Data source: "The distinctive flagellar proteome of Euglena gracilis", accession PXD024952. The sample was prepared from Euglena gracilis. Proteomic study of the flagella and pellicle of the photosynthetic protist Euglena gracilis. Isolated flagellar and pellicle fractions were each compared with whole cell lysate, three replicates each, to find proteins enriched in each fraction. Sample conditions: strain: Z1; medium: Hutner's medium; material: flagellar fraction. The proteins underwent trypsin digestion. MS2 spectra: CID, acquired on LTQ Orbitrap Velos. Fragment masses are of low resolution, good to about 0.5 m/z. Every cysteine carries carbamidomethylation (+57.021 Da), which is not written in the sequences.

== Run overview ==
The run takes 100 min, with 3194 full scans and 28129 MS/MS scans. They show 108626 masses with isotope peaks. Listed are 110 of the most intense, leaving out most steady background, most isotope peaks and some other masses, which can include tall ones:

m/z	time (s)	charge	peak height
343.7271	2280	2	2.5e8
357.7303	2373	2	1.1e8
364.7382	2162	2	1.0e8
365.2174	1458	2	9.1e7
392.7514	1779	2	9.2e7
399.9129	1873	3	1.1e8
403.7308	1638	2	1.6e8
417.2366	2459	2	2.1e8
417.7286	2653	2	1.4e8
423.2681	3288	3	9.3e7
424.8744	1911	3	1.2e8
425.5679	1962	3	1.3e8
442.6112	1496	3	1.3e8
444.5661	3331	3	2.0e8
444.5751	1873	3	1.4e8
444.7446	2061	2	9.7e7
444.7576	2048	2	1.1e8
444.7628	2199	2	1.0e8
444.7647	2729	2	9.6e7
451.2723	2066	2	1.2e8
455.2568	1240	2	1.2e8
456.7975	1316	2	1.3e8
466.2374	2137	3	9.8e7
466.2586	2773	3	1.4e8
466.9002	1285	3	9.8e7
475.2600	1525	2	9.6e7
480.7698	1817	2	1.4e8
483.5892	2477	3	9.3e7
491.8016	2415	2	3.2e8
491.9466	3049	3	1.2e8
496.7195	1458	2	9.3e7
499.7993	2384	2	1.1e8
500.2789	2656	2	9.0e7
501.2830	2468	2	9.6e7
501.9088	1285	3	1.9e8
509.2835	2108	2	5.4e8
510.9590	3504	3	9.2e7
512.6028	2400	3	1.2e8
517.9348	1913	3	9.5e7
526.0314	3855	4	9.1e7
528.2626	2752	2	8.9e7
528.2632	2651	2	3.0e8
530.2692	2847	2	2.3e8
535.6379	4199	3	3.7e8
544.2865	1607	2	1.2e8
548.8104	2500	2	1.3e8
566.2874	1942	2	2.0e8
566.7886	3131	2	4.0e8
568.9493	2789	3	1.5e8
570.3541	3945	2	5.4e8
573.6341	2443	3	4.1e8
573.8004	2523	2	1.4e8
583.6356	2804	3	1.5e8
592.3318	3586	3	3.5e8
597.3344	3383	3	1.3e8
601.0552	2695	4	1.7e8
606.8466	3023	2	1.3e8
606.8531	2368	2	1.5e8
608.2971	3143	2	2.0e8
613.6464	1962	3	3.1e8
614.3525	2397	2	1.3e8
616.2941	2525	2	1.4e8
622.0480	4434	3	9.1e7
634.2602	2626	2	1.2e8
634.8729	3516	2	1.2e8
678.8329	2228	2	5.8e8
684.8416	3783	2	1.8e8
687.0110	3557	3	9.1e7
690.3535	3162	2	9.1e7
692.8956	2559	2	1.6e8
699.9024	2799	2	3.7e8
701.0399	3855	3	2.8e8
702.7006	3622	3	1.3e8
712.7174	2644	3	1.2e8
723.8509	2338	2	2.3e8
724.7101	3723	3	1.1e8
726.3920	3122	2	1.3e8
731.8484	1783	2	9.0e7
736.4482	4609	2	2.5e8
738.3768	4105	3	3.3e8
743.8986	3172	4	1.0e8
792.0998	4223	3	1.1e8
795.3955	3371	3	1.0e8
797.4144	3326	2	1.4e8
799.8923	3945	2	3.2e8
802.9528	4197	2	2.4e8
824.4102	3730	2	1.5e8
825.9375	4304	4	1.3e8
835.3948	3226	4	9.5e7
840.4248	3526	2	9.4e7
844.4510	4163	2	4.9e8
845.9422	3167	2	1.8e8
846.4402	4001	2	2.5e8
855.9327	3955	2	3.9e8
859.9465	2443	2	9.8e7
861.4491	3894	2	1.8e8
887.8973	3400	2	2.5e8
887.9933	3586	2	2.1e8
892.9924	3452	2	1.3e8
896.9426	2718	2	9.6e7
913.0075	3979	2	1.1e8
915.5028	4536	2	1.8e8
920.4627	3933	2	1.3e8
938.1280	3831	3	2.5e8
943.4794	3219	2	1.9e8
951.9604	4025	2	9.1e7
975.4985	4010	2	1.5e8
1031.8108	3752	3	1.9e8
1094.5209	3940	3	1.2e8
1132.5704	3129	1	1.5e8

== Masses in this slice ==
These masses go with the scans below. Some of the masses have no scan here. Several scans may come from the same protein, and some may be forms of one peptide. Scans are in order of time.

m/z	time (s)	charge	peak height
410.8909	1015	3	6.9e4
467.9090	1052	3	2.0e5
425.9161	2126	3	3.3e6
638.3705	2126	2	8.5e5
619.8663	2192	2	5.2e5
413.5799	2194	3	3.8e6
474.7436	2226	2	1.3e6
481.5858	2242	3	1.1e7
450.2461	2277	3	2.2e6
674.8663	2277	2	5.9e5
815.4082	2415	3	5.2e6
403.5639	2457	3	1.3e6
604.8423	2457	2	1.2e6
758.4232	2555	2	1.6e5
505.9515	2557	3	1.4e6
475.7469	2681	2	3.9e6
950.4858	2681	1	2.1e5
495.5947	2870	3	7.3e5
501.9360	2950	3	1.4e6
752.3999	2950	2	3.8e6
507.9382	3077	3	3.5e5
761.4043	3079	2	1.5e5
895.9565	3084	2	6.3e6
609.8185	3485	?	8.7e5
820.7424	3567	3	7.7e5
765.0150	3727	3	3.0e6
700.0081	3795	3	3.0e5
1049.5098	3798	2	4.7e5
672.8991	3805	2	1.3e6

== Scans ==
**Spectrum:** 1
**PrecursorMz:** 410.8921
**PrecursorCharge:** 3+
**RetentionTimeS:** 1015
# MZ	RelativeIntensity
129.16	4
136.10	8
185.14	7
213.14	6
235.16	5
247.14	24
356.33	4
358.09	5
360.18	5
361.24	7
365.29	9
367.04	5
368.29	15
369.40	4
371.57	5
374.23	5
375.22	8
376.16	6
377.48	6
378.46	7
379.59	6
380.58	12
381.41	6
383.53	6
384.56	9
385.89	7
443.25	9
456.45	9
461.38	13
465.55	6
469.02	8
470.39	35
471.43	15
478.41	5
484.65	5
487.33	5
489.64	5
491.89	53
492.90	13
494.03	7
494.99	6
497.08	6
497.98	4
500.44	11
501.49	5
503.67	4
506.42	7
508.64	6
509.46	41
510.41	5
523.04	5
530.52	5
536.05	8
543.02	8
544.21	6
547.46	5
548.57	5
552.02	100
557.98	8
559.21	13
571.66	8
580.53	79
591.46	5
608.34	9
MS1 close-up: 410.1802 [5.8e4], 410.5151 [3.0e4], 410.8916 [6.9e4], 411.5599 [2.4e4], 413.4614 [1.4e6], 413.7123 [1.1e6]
Rank 1: AGYNRPTPVQK
P(correct): 75%
Matched peaks: 374.23: y3, 470.39: y8^2, 552.02: y9^2, 368.29: y9^3, 580.53: y10^2, 380.58: b7^2, 461.38: y8-H2O^2, 543.02: b10^2 or y9-H2O^2, 136.10: imm(Y)

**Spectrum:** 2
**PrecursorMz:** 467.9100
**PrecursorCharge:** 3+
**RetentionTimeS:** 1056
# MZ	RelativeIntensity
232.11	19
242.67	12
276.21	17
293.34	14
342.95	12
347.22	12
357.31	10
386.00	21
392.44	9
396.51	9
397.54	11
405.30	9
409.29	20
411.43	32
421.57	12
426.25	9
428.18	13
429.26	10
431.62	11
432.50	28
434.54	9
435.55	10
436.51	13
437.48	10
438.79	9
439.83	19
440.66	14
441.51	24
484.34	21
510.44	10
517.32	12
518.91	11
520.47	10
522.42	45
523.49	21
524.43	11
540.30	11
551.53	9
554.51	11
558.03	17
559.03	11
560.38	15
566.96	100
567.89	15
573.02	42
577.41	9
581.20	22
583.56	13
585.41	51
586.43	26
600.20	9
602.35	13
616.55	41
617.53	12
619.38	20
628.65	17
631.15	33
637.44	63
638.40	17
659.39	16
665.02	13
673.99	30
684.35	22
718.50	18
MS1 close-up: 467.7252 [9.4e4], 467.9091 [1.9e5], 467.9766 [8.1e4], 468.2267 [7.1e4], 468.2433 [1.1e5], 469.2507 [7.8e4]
Rank 1: KETPYVVTHDGR
P(correct): 99%
Matched peaks: 347.22: y3, 484.34: y4, 585.41: y5, 684.35: y6, 342.95: y6^2, 392.44: y7^2, 522.42: y9^2, 573.02: y10^2, 637.44: y11^2, 619.38: b5, 718.50: b6, 409.29: b7^2, 602.35: b5-NH3, 586.43: y5 isotope

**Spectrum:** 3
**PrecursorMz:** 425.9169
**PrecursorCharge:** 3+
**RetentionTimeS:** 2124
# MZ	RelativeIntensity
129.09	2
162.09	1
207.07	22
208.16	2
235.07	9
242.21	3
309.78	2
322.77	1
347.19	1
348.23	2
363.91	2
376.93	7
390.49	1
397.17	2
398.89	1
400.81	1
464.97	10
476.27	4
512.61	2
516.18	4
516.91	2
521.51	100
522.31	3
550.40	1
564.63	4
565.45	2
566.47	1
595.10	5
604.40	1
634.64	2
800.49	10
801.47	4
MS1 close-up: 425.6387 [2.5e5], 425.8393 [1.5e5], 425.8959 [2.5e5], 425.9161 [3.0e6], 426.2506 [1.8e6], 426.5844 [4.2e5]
Rank 1: SFIKPVQESLK
P(correct): 99%
Matched peaks: 464.97: y8^2, 521.51: y9^2, 595.10: y10^2, 397.17: y10^3, 235.07: b2, 348.23: b3, 242.21: y2-H2O, 207.07: a2, 800.49: y7 or b7

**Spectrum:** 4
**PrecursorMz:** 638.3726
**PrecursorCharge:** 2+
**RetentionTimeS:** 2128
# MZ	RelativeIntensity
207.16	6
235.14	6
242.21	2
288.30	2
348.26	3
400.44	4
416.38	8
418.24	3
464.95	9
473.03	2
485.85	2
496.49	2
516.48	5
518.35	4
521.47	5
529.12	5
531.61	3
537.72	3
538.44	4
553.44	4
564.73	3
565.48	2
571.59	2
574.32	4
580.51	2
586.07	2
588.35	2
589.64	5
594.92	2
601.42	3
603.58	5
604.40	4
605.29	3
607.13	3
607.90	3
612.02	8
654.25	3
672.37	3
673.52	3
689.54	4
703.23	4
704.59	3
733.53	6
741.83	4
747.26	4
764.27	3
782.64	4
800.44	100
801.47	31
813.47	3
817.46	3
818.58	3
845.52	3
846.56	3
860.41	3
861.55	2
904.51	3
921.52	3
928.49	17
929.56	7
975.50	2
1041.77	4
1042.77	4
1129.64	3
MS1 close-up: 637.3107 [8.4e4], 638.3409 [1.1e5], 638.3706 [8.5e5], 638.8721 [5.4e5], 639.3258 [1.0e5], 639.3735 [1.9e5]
Same neutral mass as scan 3, at another charge and at about the same time. Recurring here: that scan's b2, b3 and y8^2.
Rank 1: SFIKPVQESLK
P(correct): 99%
Matched peaks: 800.44: y7, 928.49: y8, 464.95: y8^2, 235.14: b2, 348.26: b3, 672.37: b6, 929.56: b8, 1129.64: b10, 242.21: y2-H2O, 207.16: a2, 801.47: y7 isotope

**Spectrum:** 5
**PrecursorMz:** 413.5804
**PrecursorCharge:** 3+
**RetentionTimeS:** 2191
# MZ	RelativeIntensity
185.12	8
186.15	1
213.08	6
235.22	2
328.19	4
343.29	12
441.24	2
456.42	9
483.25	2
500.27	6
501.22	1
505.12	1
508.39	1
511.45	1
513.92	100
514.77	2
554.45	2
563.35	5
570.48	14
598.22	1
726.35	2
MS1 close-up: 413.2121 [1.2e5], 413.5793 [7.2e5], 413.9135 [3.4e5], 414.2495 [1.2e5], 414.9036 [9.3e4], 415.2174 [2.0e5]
Rank 1: VLDILGKPNNR
P(correct): 99%
Matched peaks: 500.27: y4, 343.29: y6^2, 456.42: y8^2, 513.92: y9^2, 570.48: y10^2, 213.08: b2, 328.19: b3, 441.24: b4, 554.45: b5, 185.12: a2, 501.22: y4 isotope

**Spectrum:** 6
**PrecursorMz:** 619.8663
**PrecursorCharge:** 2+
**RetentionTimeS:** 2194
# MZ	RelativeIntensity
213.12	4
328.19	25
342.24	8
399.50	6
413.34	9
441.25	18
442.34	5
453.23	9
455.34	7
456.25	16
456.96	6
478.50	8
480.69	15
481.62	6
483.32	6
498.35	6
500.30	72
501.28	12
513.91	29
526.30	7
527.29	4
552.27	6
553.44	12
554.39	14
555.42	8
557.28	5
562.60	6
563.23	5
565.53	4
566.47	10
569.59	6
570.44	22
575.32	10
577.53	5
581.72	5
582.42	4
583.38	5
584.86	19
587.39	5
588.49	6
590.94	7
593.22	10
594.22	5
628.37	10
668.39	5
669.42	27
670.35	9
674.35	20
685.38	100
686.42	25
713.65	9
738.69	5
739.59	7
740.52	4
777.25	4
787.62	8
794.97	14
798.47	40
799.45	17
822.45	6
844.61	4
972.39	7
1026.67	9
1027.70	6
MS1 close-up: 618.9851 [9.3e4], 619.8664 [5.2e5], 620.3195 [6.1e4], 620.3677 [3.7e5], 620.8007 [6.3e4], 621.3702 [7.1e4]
Same neutral mass as scan 5, in a different charge state and at about the same time. Shared peaks include scan 5's b2, b3, b4, b5, y4, y8^2, y9^2 and y10^2.
Rank 1: VLDILGKPNNR
P(correct): 99%
Matched peaks: 500.30: y4, 628.37: y5, 685.38: y6, 798.47: y7, 456.25: y8^2, 1026.67: y9, 513.91: y9^2, 570.44: y10^2, 213.12: b2, 328.19: b3, 441.25: b4, 554.39: b5, 739.59: b7, 483.32: y4-NH3, 668.39: y6-NH3, 413.34: a4, 583.38: a6, 442.34: b4 isotope, 501.28: y4 isotope, 686.42: y6 isotope, 740.52: b7 isotope, 799.45: y7 isotope, 1027.70: y9 isotope

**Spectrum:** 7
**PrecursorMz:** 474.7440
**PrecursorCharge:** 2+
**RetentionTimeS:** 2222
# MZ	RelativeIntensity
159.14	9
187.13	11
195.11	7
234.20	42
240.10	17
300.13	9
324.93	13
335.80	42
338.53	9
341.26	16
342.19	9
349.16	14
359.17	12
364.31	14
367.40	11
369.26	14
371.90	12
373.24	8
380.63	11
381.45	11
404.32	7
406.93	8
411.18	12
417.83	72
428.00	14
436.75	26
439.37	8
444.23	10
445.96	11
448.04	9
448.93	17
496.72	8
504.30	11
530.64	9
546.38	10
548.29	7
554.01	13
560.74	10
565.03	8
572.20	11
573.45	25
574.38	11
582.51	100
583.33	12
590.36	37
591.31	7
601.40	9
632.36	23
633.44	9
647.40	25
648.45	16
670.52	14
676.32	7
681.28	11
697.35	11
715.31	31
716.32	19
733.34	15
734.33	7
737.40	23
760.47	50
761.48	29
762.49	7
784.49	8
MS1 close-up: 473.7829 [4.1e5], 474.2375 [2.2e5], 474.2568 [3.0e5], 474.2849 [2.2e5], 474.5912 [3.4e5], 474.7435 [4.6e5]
Rank 1: NPFQLDSK
P(correct): 85%
Matched peaks: 234.20: y2, 349.16: y3, 590.36: y5, 737.40: y6, 369.26: y6^2, 417.83: y7^2, 359.17: b3, 715.31: b6, 444.23: y4-H2O, 195.11: b2-NH3, 341.26: b3-H2O, 697.35: b6-H2O, 784.49: b7-H2O, 591.31: y5 isotope, 716.32: b6 isotope

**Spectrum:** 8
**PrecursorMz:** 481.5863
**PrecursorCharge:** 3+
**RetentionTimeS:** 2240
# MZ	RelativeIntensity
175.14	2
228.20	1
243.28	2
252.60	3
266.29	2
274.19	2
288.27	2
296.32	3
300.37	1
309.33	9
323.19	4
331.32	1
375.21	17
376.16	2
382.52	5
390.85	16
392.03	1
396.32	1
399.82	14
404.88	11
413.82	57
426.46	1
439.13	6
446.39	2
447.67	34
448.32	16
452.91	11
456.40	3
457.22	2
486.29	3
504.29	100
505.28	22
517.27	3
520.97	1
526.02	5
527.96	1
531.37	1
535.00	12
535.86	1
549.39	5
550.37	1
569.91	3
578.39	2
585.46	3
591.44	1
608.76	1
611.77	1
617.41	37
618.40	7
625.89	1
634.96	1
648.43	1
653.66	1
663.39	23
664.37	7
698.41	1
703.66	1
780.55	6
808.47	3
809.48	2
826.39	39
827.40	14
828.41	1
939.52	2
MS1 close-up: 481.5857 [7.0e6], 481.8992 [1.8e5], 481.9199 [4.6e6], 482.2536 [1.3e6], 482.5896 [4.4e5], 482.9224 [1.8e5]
Rank 1: YLDFSSIITEVR
P(correct): 80%
Matched peaks: 504.29: y4, 252.60: y4^2, 617.41: y5, 309.33: y5^2, 452.91: y8^2, 826.39: b7, 413.82: b7^2, 585.46: b10^2, 486.29: y4-H2O, 517.27: y9-H2O^2, 375.21: b3-NH3, 808.47: b7-H2O, 404.88: b7-H2O^2, 376.16: b3-NH3 isotope, 505.28: y4 isotope, 618.40: y5 isotope, 809.48: b7-H2O isotope, 827.40: b7 isotope

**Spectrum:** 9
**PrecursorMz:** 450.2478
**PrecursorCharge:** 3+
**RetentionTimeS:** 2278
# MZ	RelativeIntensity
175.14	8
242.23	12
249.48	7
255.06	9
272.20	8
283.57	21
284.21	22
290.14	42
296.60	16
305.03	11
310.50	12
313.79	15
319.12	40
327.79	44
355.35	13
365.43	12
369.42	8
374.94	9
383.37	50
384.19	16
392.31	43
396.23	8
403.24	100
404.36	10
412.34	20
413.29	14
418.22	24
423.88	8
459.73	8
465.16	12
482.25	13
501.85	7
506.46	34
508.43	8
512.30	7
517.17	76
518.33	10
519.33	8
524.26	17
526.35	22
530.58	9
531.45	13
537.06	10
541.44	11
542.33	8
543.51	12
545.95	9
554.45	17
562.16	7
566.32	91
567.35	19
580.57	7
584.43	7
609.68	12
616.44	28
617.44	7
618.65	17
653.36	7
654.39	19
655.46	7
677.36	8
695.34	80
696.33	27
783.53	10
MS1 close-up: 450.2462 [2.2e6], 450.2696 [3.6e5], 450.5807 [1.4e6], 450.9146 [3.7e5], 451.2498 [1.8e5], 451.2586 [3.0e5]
Rank 1: IKGNLQEYLDR
P(correct): 99%
Matched peaks: 175.14: y1, 290.14: y2, 403.24: y3, 566.32: y4, 695.34: y5, 412.34: y6^2, 554.45: y9^2, 618.65: y10^2, 242.23: b2, 526.35: b5, 654.39: b6, 327.79: b6^2, 783.53: b7, 392.31: b7^2, 530.58: b9^2, 272.20: y2-H2O, 459.73: y7-H2O^2, 396.23: b4-NH3, 508.43: b5-H2O, 383.37: b7-H2O^2, 404.36: y3 isotope, 567.35: y4 isotope, 655.46: b6 isotope, 696.33: y5 isotope

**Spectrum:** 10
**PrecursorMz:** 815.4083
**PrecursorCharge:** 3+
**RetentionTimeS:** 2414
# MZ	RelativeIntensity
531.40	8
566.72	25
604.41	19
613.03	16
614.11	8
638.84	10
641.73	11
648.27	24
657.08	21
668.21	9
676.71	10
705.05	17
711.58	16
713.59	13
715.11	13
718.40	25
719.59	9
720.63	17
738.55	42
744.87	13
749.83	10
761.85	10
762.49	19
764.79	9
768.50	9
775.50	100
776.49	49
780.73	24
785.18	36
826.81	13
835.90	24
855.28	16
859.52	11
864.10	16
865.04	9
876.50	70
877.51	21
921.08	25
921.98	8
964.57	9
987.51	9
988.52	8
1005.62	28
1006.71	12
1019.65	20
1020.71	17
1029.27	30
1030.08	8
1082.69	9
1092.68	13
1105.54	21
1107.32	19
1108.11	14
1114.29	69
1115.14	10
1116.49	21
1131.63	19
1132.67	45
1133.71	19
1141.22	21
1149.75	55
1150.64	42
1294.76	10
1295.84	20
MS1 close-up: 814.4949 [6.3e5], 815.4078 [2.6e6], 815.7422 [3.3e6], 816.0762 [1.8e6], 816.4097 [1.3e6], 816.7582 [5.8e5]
Rank 1: AAAPSGNHVTILYGSETGNSEGLAK
P(correct): 99%
Matched peaks: 604.41: y6, 718.40: y7, 775.50: y8, 876.50: y9, 1005.62: y10, 1092.68: y11, 657.08: y13^2, 713.59: y14^2, 1019.65: b11, 1132.67: b12, 1295.84: b13, 720.63: b15^2, 785.18: b16^2, 864.10: b18^2, 921.08: b19^2, 964.57: b20^2, 1029.27: b21^2, 1114.29: b23^2, 859.52: y9-NH3, 711.58: b15-H2O^2, 1149.75: b24^2 or y12, 719.59: y7 isotope, 776.49: y8 isotope, 877.51: y9 isotope, 1006.71: y10 isotope, 1133.71: b12 isotope

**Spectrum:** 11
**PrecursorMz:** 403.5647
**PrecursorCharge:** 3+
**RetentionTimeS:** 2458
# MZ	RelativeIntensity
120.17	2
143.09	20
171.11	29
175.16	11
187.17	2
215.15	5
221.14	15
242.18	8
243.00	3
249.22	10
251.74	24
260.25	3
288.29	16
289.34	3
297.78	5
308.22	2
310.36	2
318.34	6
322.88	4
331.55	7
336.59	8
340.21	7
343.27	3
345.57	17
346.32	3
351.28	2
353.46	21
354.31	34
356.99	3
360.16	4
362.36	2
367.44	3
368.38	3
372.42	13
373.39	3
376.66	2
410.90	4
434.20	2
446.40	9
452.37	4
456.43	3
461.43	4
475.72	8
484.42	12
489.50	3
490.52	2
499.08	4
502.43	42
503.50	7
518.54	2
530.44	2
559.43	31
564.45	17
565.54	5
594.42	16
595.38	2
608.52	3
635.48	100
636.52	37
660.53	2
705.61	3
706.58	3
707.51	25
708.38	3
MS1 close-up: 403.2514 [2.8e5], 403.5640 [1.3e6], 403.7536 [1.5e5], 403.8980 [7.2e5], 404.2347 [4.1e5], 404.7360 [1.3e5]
Rank 1: GHINDGLLTLR
P(correct): 95%
Matched peaks: 175.16: y1, 288.29: y2, 502.43: y4, 251.74: y4^2, 308.22: b3, 594.42: b6, 297.78: b6^2, 707.51: b7, 354.31: b7^2, 410.90: b8^2, 461.43: b9^2, 484.42: y4-H2O, 503.50: y4 isotope, 595.38: b6 isotope, 708.38: b7 isotope

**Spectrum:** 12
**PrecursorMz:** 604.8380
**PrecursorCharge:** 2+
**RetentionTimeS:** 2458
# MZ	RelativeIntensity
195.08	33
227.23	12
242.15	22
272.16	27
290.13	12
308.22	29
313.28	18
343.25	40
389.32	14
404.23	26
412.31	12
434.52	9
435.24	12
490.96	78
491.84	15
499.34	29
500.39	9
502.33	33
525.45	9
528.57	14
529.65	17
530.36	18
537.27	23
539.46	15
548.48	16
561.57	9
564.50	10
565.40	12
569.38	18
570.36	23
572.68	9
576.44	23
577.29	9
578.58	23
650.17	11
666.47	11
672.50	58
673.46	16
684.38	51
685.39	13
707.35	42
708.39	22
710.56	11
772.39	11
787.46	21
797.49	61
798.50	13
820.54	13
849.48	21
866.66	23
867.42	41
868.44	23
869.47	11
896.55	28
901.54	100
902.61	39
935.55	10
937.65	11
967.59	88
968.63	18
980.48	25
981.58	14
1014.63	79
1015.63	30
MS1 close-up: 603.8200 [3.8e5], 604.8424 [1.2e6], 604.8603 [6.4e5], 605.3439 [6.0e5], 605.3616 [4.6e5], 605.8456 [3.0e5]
Same neutral mass as scan 11, at another charge and at about the same time. Recurring here: scan 11's b3, b7 and y4.
Rank 1: GHINDGLLTLR
P(correct): 90%
Matched peaks: 389.32: y3, 502.33: y4, 672.50: y6, 787.46: y7, 901.54: y8, 1014.63: y9, 195.08: b2, 308.22: b3, 537.27: b5, 707.35: b7, 820.54: b8, 290.13: b3-H2O, 404.23: b4-H2O, 673.46: y6 isotope, 708.39: b7 isotope, 902.61: y8 isotope, 1015.63: y9 isotope

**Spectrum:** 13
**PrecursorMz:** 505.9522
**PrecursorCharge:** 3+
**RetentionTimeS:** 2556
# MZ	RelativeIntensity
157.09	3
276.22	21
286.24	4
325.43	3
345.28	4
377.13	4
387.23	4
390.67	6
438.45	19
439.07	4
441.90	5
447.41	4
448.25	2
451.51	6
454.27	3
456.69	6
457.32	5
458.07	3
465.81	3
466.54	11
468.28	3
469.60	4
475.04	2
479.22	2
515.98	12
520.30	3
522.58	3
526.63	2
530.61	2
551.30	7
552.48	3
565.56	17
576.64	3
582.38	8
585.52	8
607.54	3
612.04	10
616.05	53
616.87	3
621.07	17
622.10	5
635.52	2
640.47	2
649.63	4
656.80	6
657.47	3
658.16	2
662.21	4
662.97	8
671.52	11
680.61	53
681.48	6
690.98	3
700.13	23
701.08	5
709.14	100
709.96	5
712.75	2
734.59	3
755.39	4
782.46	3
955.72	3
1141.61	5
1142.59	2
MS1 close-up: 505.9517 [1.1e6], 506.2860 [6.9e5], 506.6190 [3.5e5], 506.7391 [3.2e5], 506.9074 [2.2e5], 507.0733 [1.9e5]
Rank 1: VGETVELVGLKDTR
P(correct): 99%
Matched peaks: 276.22: y2, 451.51: y8^2, 515.98: y9^2, 565.56: y10^2, 616.05: y11^2, 680.61: y12^2, 709.14: y13^2, 286.24: b3, 387.23: b4, 621.07: b12^2, 700.13: y13-H2O^2, 468.28: b5-H2O, 612.04: b12-H2O^2, 671.52: b13^2 or y12-H2O^2

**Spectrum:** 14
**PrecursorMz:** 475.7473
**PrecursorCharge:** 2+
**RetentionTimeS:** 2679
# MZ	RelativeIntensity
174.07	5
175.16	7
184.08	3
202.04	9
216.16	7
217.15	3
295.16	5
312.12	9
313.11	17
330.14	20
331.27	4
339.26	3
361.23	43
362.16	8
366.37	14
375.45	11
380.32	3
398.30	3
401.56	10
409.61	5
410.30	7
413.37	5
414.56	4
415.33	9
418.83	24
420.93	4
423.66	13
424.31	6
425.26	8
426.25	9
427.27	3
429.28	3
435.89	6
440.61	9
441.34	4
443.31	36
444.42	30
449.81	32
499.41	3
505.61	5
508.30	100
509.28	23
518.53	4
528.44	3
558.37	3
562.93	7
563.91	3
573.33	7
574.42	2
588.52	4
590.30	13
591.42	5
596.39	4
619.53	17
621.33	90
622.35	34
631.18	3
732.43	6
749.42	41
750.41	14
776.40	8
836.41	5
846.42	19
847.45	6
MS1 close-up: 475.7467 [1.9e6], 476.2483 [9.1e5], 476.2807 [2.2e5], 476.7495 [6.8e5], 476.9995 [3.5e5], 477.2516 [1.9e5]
Rank 1: NSQLFWR
P(correct): 99%
Matched peaks: 175.16: y1, 361.23: y2, 508.30: y3, 621.33: y4, 749.42: y5, 375.45: y5^2, 836.41: y6, 418.83: y6^2, 202.04: b2, 330.14: b3, 443.31: b4, 590.30: b5, 776.40: b6, 732.43: y5-NH3, 184.08: b2-H2O, 312.12: b3-H2O, 313.11: b3-NH3, 425.26: b4-H2O, 426.25: b4-NH3, 573.33: b5-NH3, 174.07: a2, 362.16: y2 isotope, 427.27: b4-NH3 isotope, 509.28: y3 isotope, 574.42: b5-NH3 isotope, 591.42: b5 isotope, 622.35: y4 isotope, 750.41: y5 isotope

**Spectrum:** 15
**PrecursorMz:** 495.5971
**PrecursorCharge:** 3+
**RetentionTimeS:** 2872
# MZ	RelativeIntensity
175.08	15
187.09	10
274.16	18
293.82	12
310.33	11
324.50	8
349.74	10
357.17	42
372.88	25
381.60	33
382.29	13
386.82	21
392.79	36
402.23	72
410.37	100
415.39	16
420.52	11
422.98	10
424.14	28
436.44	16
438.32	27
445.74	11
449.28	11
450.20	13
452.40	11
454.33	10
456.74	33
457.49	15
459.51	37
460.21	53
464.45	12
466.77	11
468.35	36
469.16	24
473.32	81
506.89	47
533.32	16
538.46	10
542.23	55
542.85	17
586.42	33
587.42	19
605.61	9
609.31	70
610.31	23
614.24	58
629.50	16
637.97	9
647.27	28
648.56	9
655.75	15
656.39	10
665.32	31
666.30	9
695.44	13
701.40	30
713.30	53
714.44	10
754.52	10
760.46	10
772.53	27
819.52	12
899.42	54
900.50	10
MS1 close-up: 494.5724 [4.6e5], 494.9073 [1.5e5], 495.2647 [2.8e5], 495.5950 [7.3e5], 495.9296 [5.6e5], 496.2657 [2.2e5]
Rank 1: no confident match

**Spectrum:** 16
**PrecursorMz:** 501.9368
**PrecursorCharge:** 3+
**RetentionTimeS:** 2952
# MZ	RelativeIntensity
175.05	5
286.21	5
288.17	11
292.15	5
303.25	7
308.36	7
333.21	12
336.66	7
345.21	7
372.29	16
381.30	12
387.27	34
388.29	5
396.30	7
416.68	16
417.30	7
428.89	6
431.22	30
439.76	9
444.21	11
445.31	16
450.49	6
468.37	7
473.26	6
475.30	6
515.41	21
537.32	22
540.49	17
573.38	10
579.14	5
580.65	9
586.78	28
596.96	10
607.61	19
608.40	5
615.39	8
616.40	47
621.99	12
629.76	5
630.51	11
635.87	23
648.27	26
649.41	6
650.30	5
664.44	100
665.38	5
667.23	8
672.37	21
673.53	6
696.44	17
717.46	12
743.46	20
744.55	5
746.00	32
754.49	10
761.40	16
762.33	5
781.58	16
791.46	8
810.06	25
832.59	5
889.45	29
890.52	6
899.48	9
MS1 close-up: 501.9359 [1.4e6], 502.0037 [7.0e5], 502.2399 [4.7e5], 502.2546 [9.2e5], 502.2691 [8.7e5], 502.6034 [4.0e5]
Rank 1: YQDQIIAGLAQQR
P(correct): 99%
Matched peaks: 175.05: y1, 303.25: y2, 431.22: y3, 615.39: y5, 308.36: y5^2, 672.37: y6, 336.66: y6^2, 743.46: y7, 428.89: y8^2, 292.15: b2, 648.27: b5, 761.40: b6, 381.30: b6^2, 416.68: b7^2, 889.45: b8, 445.31: b8^2, 537.32: b10^2, 286.21: y2-NH3, 372.29: y7^2 or b6-H2O^2, 649.41: b5 isotope, 673.53: y6 isotope, 744.55: y7 isotope, 762.33: b6 isotope, 890.52: b8 isotope

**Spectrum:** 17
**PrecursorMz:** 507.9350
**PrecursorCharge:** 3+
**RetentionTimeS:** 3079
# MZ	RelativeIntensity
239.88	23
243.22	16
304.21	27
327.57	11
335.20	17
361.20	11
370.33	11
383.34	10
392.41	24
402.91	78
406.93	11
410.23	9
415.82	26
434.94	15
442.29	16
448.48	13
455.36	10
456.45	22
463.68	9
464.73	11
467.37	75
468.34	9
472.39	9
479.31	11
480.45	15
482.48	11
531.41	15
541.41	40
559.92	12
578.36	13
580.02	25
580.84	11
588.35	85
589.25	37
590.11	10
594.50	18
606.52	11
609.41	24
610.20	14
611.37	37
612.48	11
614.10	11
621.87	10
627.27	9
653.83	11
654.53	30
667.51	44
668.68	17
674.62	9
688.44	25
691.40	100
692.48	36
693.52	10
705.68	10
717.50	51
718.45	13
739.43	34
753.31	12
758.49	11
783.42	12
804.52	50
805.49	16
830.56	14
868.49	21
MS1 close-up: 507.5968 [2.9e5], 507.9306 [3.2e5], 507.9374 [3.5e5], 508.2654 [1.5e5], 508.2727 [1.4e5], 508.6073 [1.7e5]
Rank 1: SKDPLLEQIYGMK
P(correct): 90%
Matched peaks: 335.20: y3, 611.37: y5, 739.43: y6, 370.33: y6^2, 868.49: y7, 434.94: y7^2, 653.83: y11^2, 541.41: b5, 783.42: b7, 392.41: b7^2, 456.45: b8^2, 594.50: b10^2, 688.44: b12^2, 410.23: b4-H2O, 612.48: y5 isotope

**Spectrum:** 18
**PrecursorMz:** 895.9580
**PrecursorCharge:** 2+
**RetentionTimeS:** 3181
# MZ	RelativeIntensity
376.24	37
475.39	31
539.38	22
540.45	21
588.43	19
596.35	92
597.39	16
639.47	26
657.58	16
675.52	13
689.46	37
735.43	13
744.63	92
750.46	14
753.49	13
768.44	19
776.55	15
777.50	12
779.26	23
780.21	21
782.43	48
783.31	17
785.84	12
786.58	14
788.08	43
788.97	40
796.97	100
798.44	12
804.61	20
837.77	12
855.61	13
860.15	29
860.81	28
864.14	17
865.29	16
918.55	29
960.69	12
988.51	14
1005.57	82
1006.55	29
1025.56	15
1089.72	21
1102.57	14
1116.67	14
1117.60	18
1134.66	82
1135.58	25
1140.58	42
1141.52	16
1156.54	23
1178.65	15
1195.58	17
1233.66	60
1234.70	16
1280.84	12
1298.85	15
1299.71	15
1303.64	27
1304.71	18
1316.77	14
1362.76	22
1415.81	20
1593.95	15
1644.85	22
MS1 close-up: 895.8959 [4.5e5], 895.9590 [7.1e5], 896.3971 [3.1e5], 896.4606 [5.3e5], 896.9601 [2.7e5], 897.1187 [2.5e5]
Rank 1: TITLEVESNDTIDNVK
P(correct): 99%
Matched peaks: 475.39: y4, 588.43: y5, 689.46: y6, 804.61: y7, 918.55: y8, 1005.57: y9, 1134.66: y10, 1233.66: y11, 1362.76: y12, 657.58: b6, 786.58: b7, 1102.57: b10, 1316.77: b12, 1644.85: b15, 988.51: y9-NH3, 1117.60: y10-NH3, 639.47: b6-H2O, 768.44: b7-H2O, 855.61: b8-H2O, 1299.71: b12-NH3, 1006.55: y9 isotope, 1135.58: y10 isotope, 1234.70: y11 isotope

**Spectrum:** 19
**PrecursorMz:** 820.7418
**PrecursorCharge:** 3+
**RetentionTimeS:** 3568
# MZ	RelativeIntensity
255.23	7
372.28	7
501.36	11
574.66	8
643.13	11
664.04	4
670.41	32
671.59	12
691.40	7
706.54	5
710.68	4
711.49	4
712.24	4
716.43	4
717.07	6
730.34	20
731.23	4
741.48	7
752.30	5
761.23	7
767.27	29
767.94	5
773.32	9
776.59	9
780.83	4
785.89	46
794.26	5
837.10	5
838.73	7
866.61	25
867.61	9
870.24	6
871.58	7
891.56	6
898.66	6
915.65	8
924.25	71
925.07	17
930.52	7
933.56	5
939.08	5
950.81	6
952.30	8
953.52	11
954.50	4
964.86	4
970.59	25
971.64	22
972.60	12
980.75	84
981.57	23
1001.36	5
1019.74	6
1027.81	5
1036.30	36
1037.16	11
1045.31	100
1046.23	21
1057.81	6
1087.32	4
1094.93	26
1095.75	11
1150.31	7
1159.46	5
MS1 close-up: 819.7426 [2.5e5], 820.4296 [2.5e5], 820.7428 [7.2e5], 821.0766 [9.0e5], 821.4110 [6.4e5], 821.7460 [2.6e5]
Rank 1: [Acetyl]-TEVELDDNAFHKQDNIFLAAK
P(correct): 99%
Matched peaks: 891.56: y8, 1019.74: y9, 574.66: y10^2, 643.13: y11^2, 716.43: y12^2, 866.61: y15^2, 924.25: y16^2, 980.75: y17^2, 1045.31: y18^2, 1094.93: y19^2, 730.34: y19^3, 773.32: y20^3, 372.28: b3, 501.36: b4, 1036.30: y18-H2O^2, 776.59: y7 or b13-H2O^2

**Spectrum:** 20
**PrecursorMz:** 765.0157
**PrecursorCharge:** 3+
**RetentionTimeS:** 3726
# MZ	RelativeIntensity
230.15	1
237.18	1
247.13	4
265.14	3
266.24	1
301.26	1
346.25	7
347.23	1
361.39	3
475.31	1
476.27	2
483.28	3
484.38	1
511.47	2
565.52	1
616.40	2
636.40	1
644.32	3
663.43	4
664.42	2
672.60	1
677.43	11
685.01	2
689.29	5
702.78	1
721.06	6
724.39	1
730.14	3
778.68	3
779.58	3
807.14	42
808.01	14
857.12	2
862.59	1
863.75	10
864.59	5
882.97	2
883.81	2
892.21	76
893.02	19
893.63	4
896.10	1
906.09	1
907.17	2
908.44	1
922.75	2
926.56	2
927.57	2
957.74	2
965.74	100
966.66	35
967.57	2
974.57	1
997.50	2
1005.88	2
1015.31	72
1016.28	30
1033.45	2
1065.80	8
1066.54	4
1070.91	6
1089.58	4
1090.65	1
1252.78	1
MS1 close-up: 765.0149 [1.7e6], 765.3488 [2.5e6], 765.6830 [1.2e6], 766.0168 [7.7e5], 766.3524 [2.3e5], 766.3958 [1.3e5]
Rank 1: YTVFGLGDSTYYFYCHTAK
P(correct): 99%
Matched peaks: 616.40: y5, 926.56: y7, 1089.58: y8, 721.06: y11^2, 778.68: y12^2, 807.14: y13^2, 863.75: y14^2, 892.21: y15^2, 965.74: y16^2, 644.32: y16^3, 1015.31: y17^2, 265.14: b2, 511.47: b4, 247.13: b2-H2O, 346.25: b3-H2O, 663.43: b6-H2O, 483.28: a4, 677.43: y10^2 or y17^3, 664.42: b6-H2O isotope, 927.57: y7 isotope, 1090.65: y8 isotope

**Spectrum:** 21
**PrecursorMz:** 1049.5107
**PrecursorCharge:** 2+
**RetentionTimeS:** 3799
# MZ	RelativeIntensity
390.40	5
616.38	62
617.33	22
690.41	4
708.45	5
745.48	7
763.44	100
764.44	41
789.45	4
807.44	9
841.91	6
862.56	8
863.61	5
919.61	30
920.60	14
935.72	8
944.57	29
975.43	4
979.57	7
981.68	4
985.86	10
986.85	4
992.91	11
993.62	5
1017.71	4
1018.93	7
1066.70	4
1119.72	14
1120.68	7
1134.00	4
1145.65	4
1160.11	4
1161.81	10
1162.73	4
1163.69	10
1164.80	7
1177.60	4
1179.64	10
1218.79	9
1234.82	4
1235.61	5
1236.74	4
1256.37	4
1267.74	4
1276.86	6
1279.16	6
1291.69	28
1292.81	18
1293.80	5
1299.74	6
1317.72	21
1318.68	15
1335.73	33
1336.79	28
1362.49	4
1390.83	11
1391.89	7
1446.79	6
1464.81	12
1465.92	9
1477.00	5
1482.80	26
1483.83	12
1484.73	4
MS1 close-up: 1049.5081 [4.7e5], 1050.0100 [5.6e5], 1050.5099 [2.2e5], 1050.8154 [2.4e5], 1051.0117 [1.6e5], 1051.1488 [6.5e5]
Rank 1: TDLSYQVGDSLGVFPENTR
P(correct): 99%
Matched peaks: 390.40: y3, 616.38: y5, 763.44: y6, 862.56: y7, 919.61: y8, 1119.72: y10, 1234.82: y11, 1291.69: y12, 1390.83: y13, 708.45: b6, 807.44: b7, 979.57: b9, 1179.64: b11, 1335.73: b13, 1482.80: b14, 745.48: y6-H2O, 690.41: b6-H2O, 789.45: b7-H2O, 1317.72: b13-H2O, 1464.81: b14-H2O, 617.33: y5 isotope, 764.44: y6 isotope, 863.61: y7 isotope, 920.60: y8 isotope, 1120.68: y10 isotope, 1292.81: y12 isotope, 1336.79: b13 isotope, 1391.89: y13 isotope, 1465.92: b14-H2O isotope, 1483.83: b14 isotope

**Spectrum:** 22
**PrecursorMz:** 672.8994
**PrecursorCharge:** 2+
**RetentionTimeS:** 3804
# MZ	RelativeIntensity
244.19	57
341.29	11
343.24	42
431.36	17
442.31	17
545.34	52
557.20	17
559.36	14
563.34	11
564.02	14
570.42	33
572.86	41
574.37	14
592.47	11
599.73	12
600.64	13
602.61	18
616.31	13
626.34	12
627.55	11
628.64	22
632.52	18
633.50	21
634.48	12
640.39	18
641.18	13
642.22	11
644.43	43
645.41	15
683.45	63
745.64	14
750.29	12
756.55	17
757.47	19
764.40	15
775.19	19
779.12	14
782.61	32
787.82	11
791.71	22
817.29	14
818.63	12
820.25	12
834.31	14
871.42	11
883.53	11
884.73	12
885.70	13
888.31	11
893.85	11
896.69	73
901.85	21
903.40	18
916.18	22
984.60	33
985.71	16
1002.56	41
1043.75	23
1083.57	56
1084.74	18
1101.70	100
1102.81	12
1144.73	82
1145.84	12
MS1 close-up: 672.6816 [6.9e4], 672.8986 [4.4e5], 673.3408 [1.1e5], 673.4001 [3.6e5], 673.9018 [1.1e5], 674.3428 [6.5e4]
Rank 1: TVTFNVLQVVPK
P(correct): 99%
Matched peaks: 244.19: y2, 343.24: y3, 442.31: y4, 570.42: y5, 683.45: y6, 782.61: y7, 896.69: y8, 1043.75: y9, 1144.73: y10, 572.86: y10^2, 563.34: b5, 903.40: b8, 1002.56: b9, 1101.70: b10, 431.36: b4-H2O, 545.34: b5-H2O, 644.43: b6-H2O, 757.47: b7-H2O, 984.60: b9-H2O, 1083.57: b10-H2O, 645.41: b6-H2O isotope, 985.71: b9-H2O isotope, 1084.74: b10-H2O isotope, 1102.81: b10 isotope, 1145.84: y10 isotope

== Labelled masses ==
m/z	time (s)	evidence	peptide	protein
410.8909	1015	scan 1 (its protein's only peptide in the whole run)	AGYNRPTPVQK (uncertain)	DDX3B, if the peptide is right (rests on one peptide)
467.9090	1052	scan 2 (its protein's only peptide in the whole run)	KETPYVVTHDGR	40S ribosomal protein S4 (A0A7L5NVH6) (rests on one peptide)
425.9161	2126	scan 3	SFIKPVQESLK	PNO
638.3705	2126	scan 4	SFIKPVQESLK	PNO
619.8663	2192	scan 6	VLDILGKPNNR	PNO
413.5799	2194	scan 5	VLDILGKPNNR	PNO
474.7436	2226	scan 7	NPFQLDSK	PNO
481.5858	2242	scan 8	YLDFSSIITEVR (uncertain)	-
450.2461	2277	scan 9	IKGNLQEYLDR	PNO
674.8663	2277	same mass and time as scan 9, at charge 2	IKGNLQEYLDR	PNO
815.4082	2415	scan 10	AAAPSGNHVTILYGSETGNSEGLAK	PNO
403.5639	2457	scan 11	GHINDGLLTLR	PNO
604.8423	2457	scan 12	GHINDGLLTLR	PNO
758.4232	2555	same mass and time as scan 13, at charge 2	VGETVELVGLKDTR	tufA
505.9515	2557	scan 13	VGETVELVGLKDTR	tufA
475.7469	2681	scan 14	NSQLFWR	PNO
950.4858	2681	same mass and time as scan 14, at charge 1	NSQLFWR	PNO
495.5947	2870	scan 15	not assigned	-
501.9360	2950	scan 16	YQDQIIAGLAQQR	PNO
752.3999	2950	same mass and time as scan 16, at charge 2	YQDQIIAGLAQQR	PNO
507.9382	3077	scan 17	SKDPLLEQIYGMK	PNO
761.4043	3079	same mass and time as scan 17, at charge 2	SKDPLLEQIYGMK	PNO
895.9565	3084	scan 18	TITLEVESNDTIDNVK	Ubiquitin-ribosomal protein eL40 fusion protein (A0A7L5NVQ0)
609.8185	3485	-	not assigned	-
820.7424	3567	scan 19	[Acetyl]-TEVELDDNAFHKQDNIFLAAK	Small ribosomal subunit protein uS17 (A0A7L5NZS3)
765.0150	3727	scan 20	YTVFGLGDSTYYFYCHTAK	PNO
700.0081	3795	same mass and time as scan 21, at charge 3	TDLSYQVGDSLGVFPENTR	PNO
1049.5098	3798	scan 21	TDLSYQVGDSLGVFPENTR	PNO
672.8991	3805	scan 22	TVTFNVLQVVPK	Small ribosomal subunit protein uS17 (A0A7L5NZS3)

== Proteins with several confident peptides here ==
- Scans 3, 4, 5, 6, 7, 9, 10, 11, 12, 14, 16, 17, 20 and 21: 11 peptides of Pyruvate dehydrogenase [NADP(+)], mitochondrial (PNO, Q94IN5, Euglena gracilis). These scans cover residues 991-1016, 1177-1184, 1186-1196, 1240-1264, 1311-1317, 1333-1351, 1454-1472, 1513-1523, 1708-1718 and 1761-1771 of its 1803 residues.
- Scans 19 and 22: 2 peptides of Small ribosomal subunit protein uS17 (A0A7L5NZS3, Euglena gracilis). These scans cover residues 2-22 and 139-150 of its 164 residues.